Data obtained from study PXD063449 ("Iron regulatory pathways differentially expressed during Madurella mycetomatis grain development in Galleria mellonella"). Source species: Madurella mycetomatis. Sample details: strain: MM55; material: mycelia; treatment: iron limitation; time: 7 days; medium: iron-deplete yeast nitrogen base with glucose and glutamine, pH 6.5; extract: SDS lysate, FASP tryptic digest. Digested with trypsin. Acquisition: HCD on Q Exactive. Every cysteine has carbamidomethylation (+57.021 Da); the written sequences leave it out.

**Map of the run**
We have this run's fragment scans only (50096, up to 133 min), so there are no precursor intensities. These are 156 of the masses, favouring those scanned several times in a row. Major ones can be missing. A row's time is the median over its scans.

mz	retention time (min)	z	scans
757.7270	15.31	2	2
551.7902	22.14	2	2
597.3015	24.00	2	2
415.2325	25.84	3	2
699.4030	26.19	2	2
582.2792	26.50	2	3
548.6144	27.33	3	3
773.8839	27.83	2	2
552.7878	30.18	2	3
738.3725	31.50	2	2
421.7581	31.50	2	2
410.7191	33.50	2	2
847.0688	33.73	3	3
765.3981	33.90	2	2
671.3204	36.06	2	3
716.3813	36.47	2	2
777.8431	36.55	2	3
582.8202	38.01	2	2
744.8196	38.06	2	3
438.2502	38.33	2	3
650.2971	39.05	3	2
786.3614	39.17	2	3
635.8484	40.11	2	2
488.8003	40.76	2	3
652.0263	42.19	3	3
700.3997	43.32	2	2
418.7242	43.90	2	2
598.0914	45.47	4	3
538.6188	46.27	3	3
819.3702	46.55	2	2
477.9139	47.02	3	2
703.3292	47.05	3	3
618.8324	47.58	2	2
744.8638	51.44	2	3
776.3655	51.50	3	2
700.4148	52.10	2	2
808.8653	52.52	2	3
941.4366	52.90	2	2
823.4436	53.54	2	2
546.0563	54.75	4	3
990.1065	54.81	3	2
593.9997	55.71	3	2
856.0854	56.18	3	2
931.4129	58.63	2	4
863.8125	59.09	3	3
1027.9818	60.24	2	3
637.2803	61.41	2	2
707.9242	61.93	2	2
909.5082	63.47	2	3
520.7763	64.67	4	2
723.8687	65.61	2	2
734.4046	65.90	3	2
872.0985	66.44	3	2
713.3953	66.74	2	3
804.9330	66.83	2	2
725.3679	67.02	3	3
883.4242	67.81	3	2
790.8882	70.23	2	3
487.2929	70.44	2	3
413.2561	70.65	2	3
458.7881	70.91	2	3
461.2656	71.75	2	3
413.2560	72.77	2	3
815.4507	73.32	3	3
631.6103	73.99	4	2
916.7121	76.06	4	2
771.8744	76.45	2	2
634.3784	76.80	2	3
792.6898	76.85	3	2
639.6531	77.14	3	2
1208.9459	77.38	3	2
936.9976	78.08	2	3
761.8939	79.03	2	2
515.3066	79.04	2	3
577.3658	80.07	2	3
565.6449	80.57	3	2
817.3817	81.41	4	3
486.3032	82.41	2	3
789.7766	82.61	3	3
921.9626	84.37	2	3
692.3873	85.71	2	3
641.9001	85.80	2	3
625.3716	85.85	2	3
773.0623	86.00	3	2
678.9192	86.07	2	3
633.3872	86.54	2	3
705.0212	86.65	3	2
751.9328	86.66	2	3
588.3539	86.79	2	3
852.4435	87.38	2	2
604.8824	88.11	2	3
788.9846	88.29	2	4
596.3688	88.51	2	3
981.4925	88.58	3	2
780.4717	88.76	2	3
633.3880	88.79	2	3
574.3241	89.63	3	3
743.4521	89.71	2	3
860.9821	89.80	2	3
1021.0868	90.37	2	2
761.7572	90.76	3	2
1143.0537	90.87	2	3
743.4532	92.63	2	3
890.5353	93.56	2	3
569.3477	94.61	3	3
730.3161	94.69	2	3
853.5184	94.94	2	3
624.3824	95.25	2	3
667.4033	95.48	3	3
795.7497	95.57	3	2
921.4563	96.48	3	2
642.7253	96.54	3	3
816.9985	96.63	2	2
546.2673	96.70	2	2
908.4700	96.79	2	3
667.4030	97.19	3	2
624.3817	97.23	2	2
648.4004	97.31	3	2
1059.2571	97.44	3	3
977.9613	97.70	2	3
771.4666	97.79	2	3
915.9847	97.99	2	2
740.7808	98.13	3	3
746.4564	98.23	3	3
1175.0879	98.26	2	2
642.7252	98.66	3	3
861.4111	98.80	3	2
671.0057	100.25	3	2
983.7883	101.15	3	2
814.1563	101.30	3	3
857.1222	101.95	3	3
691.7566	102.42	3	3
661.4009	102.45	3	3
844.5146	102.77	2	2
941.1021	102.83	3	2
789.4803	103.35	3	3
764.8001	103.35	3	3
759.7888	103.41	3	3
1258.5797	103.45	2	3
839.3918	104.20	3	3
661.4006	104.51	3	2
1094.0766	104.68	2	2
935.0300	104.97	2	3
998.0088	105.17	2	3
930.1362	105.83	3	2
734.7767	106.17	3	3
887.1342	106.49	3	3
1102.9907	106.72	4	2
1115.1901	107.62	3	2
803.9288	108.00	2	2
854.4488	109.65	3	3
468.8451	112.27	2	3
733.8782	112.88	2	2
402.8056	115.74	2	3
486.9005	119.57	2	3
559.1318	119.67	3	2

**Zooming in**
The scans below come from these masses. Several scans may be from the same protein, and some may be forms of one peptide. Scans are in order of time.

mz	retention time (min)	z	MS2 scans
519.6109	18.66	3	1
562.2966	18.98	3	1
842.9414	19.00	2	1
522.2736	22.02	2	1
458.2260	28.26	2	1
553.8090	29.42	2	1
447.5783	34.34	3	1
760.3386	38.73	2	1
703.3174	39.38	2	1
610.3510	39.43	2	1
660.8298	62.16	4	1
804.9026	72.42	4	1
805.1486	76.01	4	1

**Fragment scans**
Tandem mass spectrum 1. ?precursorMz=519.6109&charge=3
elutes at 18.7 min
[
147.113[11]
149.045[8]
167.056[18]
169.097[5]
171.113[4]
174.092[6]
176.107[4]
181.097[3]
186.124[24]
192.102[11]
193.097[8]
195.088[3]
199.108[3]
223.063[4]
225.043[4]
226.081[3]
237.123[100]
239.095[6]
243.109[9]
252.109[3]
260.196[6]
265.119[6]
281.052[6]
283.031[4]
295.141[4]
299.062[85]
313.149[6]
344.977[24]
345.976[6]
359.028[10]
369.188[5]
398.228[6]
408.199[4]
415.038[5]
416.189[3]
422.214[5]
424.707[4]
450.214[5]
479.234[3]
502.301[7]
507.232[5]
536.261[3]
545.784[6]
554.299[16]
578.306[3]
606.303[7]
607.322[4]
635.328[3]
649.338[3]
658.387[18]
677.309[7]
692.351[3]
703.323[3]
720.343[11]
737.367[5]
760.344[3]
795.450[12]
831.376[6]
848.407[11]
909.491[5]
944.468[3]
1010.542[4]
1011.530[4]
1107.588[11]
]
Leading candidate: TYGKPTNHGVNQLK [firm]
From: Ribosomal protein L15 (MMYC01_209654, A0A175VSV2)
Assignments: 147.113 = y1, 260.196 = y2, 502.301 = y4, 658.387 = y6, 795.450 = y7, 398.228 = y7^2, 909.491 = y8, 1010.542 = y9, 1107.588 = y10, 554.299 = y10^2, 265.119 = b2, 545.784 = y10-NH3^2, 237.123 = a2, 295.141 = int(PTN-H2O), 313.149 = int(PTN), 408.199 = int(NHGV), 507.232 = int(PTNHG), 606.303 = int(PTNHGV)

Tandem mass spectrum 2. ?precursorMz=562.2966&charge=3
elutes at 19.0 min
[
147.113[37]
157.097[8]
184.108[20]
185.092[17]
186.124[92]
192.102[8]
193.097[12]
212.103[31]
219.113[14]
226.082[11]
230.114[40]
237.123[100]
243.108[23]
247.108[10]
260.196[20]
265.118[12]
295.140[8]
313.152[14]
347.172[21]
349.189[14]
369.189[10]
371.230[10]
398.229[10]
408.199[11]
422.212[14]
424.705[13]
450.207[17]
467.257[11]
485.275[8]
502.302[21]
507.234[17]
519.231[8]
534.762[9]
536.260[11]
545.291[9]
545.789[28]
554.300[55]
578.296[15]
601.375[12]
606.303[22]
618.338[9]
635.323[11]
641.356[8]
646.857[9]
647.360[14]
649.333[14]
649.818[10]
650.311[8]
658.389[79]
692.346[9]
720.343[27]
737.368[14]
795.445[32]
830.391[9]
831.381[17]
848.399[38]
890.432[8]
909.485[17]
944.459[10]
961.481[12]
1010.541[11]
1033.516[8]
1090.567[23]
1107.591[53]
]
Against scan 1, the neutral mass is about 128.06 Da heavier. Recurring here: that scan's y4, y6, y7, y7^2, y8, y9, y10 and y10^2.
Leading candidate: GATYGKPTNHGVNQLK [firm]
From: Ribosomal protein L15 (MMYC01_209654, A0A175VSV2)
Assignments: 147.113 = y1, 260.196 = y2, 502.302 = y4, 601.375 = y5, 658.389 = y6, 795.445 = y7, 398.229 = y7^2, 909.485 = y8, 1010.541 = y9, 1107.591 = y10, 554.300 = y10^2, 618.338 = y11^2, 646.857 = y12^2, 230.114 = b3, 450.207 = b5, 578.296 = b6, 890.432 = b9, 371.230 = y3-NH3, 485.275 = y4-NH3, 641.356 = y6-NH3, 1090.567 = y10-NH3, 545.291 = y10-H2O^2, 545.789 = y10-NH3^2, 212.103 = b3-H2O, 157.097 = int(GV), 186.124 = int(GK), 237.123 = int(TY-CO), 243.108 = int(NQ), 247.108 = int(TY-H2O), 265.118 = int(TY), 295.140 = int(PTN-H2O), 313.152 = int(PTN), 349.189 = int(YGK), 408.199 = int(NHGV), 507.234 = int(PTNHG), 606.303 = int(PTNHGV), 647.360 = y12^2 isotope

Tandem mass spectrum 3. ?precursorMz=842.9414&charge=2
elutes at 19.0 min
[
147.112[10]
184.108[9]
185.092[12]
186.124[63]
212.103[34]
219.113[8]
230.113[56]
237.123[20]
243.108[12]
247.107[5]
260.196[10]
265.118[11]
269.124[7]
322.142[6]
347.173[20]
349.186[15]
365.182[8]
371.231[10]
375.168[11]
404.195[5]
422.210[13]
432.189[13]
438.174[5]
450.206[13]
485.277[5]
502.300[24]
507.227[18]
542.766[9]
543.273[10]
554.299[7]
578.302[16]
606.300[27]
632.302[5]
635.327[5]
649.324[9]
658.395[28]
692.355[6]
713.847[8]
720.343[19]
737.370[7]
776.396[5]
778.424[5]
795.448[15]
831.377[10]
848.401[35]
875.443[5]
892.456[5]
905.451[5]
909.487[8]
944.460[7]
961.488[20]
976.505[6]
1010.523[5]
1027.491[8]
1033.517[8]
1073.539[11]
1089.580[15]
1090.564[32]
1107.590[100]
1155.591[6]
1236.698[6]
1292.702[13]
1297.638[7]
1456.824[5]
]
Same neutral mass as scan 2, at another charge and at about the same time. Recurring here: that scan's y2, y4, y6, y7, y8, y9, y10 and y10^2.
Leading candidate: GATYGKPTNHGVNQLK [firm]
From: Ribosomal protein L15 (MMYC01_209654, A0A175VSV2)
Assignments: 147.112 = y1, 260.196 = y2, 502.300 = y4, 658.395 = y6, 795.448 = y7, 909.487 = y8, 1010.523 = y9, 1107.590 = y10, 554.299 = y10^2, 1292.702 = y12, 230.113 = b3, 450.206 = b5, 578.302 = b6, 776.396 = b8, 1027.491 = b10, 542.766 = b11^2, 1297.638 = b13, 649.324 = b13^2, 371.231 = y3-NH3, 485.277 = y4-NH3, 778.424 = y7-NH3, 892.456 = y8-NH3, 1089.580 = y10-H2O, 1090.564 = y10-NH3, 212.103 = b3-H2O, 375.168 = b4-H2O, 432.189 = b5-H2O, 186.124 = int(GK), 237.123 = int(TY-CO), 243.108 = int(NQ), 247.107 = int(TY-H2O), 265.118 = int(TY), 322.142 = int(TYG), 349.186 = int(YGK), 606.300 = int(PTNHGV)

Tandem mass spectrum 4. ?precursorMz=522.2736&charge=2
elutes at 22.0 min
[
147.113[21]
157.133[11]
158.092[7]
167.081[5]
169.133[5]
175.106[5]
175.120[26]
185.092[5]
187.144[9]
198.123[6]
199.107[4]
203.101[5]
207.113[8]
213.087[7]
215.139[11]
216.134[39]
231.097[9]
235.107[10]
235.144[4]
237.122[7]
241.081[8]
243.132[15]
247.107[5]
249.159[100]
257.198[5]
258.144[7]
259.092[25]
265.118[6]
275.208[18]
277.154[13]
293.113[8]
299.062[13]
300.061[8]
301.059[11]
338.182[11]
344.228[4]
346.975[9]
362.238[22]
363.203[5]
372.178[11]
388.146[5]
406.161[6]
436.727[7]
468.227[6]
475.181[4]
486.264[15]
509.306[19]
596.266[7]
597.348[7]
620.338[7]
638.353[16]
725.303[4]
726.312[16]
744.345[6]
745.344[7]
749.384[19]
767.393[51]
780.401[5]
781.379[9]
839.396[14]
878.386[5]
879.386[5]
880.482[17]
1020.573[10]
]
Leading candidate: YLEEFSKK [firm]
From: Ribosomal protein L15 (MMYC01_209654, A0A175VSV2)
Assignments: 147.113 = y1, 275.208 = y2, 362.238 = y3, 509.306 = y4, 638.353 = y5, 767.393 = y6, 880.482 = y7, 277.154 = b2, 257.198 = y2-H2O, 344.228 = y3-H2O, 620.338 = y5-H2O, 749.384 = y6-H2O, 249.159 = a2, 363.203 = int(FSK), 372.178 = int(LEE), 406.161 = int(EEF)

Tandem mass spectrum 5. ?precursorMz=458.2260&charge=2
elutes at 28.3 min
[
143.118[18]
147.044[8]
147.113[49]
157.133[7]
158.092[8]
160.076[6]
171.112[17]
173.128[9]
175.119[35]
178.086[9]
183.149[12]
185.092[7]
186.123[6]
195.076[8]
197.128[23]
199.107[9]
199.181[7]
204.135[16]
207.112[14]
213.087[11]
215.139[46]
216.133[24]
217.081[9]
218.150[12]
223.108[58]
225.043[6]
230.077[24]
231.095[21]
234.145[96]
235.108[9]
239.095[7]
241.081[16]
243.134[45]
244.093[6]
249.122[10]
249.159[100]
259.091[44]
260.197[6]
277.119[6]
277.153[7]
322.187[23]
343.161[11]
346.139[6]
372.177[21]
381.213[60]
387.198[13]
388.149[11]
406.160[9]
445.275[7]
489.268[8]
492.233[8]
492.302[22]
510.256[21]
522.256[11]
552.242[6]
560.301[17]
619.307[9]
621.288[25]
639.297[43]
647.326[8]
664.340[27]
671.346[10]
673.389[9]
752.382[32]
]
Relative to scan 4, this peptide measures about 128.10 Da lighter. Recurring here: scan 4's b2 and y1. Moved by the same mass: scan 4's y3 to 234.145 (y2 here), y4 to 381.213 (y3 here), y5 to 510.256 (y4 here), y6 to 639.297 (y5 here), y7 to 752.382 (y6 here).
Leading candidate: YLEEFSK [firm]
From: Ribosomal protein L15 (MMYC01_209654, A0A175VSV2)
Assignments: 147.113 = y1, 234.145 = y2, 381.213 = y3, 510.256 = y4, 639.297 = y5, 752.382 = y6, 277.153 = b2, 216.133 = y2-H2O, 621.288 = y5-H2O, 249.159 = a2, 372.177 = int(LEE), 388.149 = int(EEF-H2O), 406.160 = int(EEF)

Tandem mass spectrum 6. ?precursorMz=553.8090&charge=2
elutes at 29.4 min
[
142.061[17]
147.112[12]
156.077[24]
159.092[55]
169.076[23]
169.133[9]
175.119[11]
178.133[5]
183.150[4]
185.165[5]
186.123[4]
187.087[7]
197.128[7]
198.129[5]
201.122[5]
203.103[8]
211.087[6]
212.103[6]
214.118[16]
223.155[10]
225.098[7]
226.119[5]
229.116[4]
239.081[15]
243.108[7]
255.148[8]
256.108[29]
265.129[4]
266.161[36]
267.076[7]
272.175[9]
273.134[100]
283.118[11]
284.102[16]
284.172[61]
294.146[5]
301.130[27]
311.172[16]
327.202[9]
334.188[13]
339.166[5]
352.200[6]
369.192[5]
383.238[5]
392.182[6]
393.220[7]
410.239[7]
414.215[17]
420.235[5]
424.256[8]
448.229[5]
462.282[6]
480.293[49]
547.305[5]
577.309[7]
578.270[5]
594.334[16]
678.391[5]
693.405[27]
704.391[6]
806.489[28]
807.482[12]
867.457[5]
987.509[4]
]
Leading candidate: NWIVNPVHK [firm]
From: Ribosomal protein L15 (MMYC01_209654, A0A175VSV2)
Assignments: 147.112 = y1, 284.172 = y2, 383.238 = y3, 480.293 = y4, 594.334 = y5, 693.405 = y6, 806.489 = y7, 301.130 = b2, 414.215 = b3, 266.161 = y2-H2O, 462.282 = y4-H2O, 577.309 = y5-NH3, 283.118 = b2-H2O, 284.102 = b2-NH3, 273.134 = a2, 169.133 = int(PV-CO), 186.123 = int(VN-CO), 197.128 = int(PV), 212.103 = int(NP), 214.118 = int(VN), 311.172 = int(VNP), 327.202 = int(IVN), 334.188 = int(PVH), 410.239 = int(VNPV), 424.256 = int(IVNP), 448.229 = int(NPVH), 159.092 = immonium W

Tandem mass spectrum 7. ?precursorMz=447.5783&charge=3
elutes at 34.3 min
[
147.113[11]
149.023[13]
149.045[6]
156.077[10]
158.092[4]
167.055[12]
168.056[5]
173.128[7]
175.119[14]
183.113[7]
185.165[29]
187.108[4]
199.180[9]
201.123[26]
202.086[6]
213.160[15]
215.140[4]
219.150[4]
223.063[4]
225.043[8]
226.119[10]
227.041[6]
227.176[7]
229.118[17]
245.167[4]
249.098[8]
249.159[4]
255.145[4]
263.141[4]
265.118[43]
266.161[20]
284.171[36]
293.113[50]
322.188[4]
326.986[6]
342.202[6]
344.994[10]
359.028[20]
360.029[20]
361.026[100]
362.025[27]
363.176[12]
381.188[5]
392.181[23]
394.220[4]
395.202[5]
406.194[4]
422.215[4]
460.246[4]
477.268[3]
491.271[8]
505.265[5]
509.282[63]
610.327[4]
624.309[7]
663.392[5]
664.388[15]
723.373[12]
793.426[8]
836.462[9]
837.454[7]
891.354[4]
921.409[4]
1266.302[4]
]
Leading candidate: YEVILVDPQHK [firm]
From: Ribosomal protein L15 (MMYC01_209654, A0A175VSV2)
Assignments: 147.113 = y1, 284.171 = y2, 509.282 = y4, 255.145 = y4^2, 624.309 = y5, 723.373 = y6, 836.462 = y7, 293.113 = b2, 392.181 = b3, 505.265 = b4, 266.161 = y2-H2O, 394.220 = y3-H2O, 395.202 = y3-NH3, 491.271 = y4-H2O, 265.118 = a2, 477.268 = a4, 342.202 = int(EVI), 363.176 = int(PQH)

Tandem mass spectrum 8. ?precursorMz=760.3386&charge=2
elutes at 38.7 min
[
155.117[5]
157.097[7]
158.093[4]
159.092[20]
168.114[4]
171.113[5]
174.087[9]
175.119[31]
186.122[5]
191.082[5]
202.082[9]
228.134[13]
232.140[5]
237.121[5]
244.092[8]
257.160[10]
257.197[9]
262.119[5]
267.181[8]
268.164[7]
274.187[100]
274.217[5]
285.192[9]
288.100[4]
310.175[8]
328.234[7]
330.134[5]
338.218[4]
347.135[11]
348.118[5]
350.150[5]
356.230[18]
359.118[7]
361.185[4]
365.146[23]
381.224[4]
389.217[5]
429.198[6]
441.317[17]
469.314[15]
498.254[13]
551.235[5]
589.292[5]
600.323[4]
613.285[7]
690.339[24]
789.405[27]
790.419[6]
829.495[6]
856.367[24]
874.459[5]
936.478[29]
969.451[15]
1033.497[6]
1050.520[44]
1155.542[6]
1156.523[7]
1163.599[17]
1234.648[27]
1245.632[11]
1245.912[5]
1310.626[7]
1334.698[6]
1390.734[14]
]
Leading candidate: NSYWINEDSTYK [firm]
From: Ribosomal protein L15 (MMYC01_209654, A0A175VSV2)
Assignments: 310.175 = y2, 498.254 = y4, 613.285 = y5, 856.367 = y7, 969.451 = y8, 1155.542 = y9, 202.082 = b2, 365.146 = b3, 551.235 = b4, 347.135 = b3-H2O, 348.118 = b3-NH3, 174.087 = a2, 359.118 = int(NED), 159.092 = immonium W

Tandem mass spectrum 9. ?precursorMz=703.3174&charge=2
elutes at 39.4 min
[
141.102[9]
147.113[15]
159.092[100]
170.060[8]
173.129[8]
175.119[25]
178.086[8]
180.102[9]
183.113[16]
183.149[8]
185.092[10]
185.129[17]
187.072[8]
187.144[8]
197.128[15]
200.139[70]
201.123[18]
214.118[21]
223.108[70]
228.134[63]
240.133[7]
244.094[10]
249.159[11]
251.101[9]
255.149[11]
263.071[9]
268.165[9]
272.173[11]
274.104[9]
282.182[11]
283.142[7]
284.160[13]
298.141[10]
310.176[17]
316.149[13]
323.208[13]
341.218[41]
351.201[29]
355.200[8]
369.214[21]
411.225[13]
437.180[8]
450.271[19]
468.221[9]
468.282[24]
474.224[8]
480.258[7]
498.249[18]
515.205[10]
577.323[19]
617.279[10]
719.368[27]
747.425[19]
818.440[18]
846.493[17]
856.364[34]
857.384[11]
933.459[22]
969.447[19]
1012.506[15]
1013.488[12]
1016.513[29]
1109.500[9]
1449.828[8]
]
Compared with scan 8, this peptide measures about 114.04 Da lighter. Shared peaks include scan 8's y2, y4, y7 and y8. Moved by the same mass: scan 8's b3 to 251.101 (b2 here).
Leading candidate: SYWINEDSTYK [firm]
From: Ribosomal protein L15 (MMYC01_209654, A0A175VSV2)
Assignments: 147.113 = y1, 310.176 = y2, 411.225 = y3, 498.249 = y4, 856.364 = y7, 969.447 = y8, 251.101 = b2, 437.180 = b3, 298.141 = y5-H2O^2, 223.108 = a2, 159.092 = immonium W

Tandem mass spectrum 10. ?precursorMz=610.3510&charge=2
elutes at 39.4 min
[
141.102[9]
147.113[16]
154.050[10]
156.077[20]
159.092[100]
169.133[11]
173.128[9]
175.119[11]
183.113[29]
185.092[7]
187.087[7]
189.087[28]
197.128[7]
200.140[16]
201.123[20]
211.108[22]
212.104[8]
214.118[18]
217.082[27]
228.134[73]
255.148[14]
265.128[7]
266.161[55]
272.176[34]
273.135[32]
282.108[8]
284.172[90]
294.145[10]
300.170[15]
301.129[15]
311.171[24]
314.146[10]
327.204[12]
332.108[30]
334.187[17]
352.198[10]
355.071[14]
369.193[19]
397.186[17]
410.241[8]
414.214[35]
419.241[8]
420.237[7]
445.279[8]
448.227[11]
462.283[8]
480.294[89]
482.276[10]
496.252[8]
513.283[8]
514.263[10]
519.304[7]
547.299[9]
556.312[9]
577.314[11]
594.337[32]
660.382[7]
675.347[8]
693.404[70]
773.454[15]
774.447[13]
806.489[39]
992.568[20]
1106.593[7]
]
Against scan 6, this peptide measures about 113.08 Da heavier. The peaks in common include that scan's y1, y2, y4, y5, y6 and y7. Moved by the same mass: scan 6's b2 to 414.214 (b3 here).
Leading candidate: INWIVNPVHK [firm]
From: Ribosomal protein L15 (MMYC01_209654, A0A175VSV2)
Assignments: 147.113 = y1, 284.172 = y2, 480.294 = y4, 594.337 = y5, 693.404 = y6, 806.489 = y7, 992.568 = y8, 228.134 = b2, 414.214 = b3, 266.161 = y2-H2O, 462.283 = y4-H2O, 577.314 = y5-NH3, 211.108 = b2-NH3, 397.186 = b3-NH3, 200.140 = a2, 169.133 = int(PV-CO), 197.128 = int(PV), 212.104 = int(NP), 214.118 = int(VN), 272.176 = int(WI-CO), 273.135 = int(NW-CO), 300.170 = int(WI), 301.129 = int(NW), 311.171 = int(VNP), 327.204 = int(IVN), 334.187 = int(PVH), 410.241 = int(VNPV), 448.227 = int(NPVH), 513.283 = int(NWIV), 159.092 = immonium W

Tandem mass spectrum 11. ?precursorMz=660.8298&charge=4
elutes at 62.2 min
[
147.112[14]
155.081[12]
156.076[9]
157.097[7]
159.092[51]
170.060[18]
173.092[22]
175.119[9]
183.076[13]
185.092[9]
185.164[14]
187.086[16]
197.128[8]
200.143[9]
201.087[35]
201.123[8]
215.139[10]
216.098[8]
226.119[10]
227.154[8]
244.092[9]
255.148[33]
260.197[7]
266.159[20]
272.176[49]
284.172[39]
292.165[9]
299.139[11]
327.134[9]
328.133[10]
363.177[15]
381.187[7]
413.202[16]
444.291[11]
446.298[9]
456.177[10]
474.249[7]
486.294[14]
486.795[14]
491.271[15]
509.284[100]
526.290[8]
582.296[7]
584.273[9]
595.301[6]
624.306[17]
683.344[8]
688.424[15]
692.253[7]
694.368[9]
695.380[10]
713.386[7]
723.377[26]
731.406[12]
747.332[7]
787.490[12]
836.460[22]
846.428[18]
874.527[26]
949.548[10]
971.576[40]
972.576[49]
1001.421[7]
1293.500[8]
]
Against scan 7, the neutral mass is about 1299.58 Da heavier. Recurring here: that scan's y1, y2, y4, y4^2, y5, y6 and y7.
Leading candidate: WINEDSTYKYYEVILVDPQHK [good]
From: Ribosomal protein L15 (MMYC01_209654, A0A175VSV2)
Assignments: 147.112 = y1, 284.172 = y2, 509.284 = y4, 255.148 = y4^2, 624.306 = y5, 723.377 = y6, 836.460 = y7, 949.548 = y8, 266.159 = y2-H2O, 491.271 = y4-H2O, 272.176 = a2, 363.177 = int(PQH), 456.177 = int(YYE), 584.273 = int(KYYE), 159.092 = immonium W

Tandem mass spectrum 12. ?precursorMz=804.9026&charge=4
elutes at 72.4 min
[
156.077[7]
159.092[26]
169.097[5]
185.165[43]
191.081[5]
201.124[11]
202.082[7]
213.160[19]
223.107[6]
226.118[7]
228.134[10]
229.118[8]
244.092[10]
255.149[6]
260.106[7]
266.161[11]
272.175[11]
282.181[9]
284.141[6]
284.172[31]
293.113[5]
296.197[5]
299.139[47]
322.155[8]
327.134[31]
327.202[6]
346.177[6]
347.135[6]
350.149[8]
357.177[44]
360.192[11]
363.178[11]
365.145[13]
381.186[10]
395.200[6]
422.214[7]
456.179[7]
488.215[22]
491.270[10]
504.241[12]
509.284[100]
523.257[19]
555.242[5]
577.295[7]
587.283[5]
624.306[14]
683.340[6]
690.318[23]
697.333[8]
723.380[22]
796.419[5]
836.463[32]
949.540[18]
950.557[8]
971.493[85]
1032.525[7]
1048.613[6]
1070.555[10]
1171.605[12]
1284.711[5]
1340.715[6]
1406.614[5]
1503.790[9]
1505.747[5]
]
Relative to scan 11, this peptide measures about 576.29 Da heavier. Shared peaks include that scan's y2, y4, y4^2, y5, y6, y7 and y8.
Leading candidate: VLNSYWINEDSTYKYYEVILVDPQHK [good]
From: Ribosomal protein L15 (MMYC01_209654, A0A175VSV2)
Assignments: 284.172 = y2, 509.284 = y4, 255.149 = y4^2, 624.306 = y5, 723.380 = y6, 836.463 = y7, 949.540 = y8, 1048.613 = y9, 1340.715 = y11, 1503.790 = y12, 213.160 = b2, 327.202 = b3, 577.295 = b5, 266.161 = y2-H2O, 395.200 = y3-NH3, 491.270 = y4-H2O, 185.165 = a2, 347.135 = int(NSY-H2O), 357.177 = int(INE), 363.178 = int(PQH), 365.145 = int(NSY), 456.179 = int(YYE), 555.242 = int(YYEV), 159.092 = immonium W

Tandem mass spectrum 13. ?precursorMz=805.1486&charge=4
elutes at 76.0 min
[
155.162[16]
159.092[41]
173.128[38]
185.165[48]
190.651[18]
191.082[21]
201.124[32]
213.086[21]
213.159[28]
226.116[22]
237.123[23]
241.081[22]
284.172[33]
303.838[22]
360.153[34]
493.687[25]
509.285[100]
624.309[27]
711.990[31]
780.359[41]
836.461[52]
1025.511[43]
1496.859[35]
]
Leading candidate: VLNSYWIN[Deamidated]EDSTYKYYEVILVDPQHK [speculative]; alternatively VLN[Deamidated]SYWINEDSTYKYYEVILVDPQHK [speculative]
From: Ribosomal protein L15 (MMYC01_209654, A0A175VSV2), if the peptide is right
Assignments (best match): 284.172 = y2, 509.285 = y4, 624.309 = y5, 836.461 = y7, 213.159 = b2, 185.165 = a2, 213.086 = int(DP), 226.116 = int(PQ), 159.092 = immonium W

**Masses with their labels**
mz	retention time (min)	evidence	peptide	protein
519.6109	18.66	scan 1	TYGKPTNHGVNQLK	Ribosomal protein L15 (A0A175VSV2)
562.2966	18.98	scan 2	GATYGKPTNHGVNQLK	Ribosomal protein L15 (A0A175VSV2)
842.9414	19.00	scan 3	GATYGKPTNHGVNQLK	Ribosomal protein L15 (A0A175VSV2)
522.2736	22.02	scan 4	YLEEFSKK	Ribosomal protein L15 (A0A175VSV2)
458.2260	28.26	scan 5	YLEEFSK	Ribosomal protein L15 (A0A175VSV2)
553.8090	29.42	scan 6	NWIVNPVHK	Ribosomal protein L15 (A0A175VSV2)
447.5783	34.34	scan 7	YEVILVDPQHK	Ribosomal protein L15 (A0A175VSV2)
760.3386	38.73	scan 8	NSYWINEDSTYK	Ribosomal protein L15 (A0A175VSV2)
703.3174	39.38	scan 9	SYWINEDSTYK	Ribosomal protein L15 (A0A175VSV2)
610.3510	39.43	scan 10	INWIVNPVHK	Ribosomal protein L15 (A0A175VSV2)
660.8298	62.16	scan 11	WINEDSTYKYYEVILVDPQHK	Ribosomal protein L15 (A0A175VSV2)
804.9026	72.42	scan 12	VLNSYWINEDSTYKYYEVILVDPQHK	Ribosomal protein L15 (A0A175VSV2)
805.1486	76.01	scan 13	VLNSYWIN[Deamidated]EDSTYKYYEVILVDPQHK (only a guess)	Ribosomal protein L15 (A0A175VSV2), if the peptide is right

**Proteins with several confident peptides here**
- Scans 1, 2, 3, 4, 5, 6, 7, 8, 9, 10, 11 and 12: 11 peptides of Ribosomal protein L15 (MMYC01_209654, A0A175VSV2). These scans cover residues 6-13, 78-93, 115-140 and 148-157 of its 203 residues. Scan 13 may belong here too.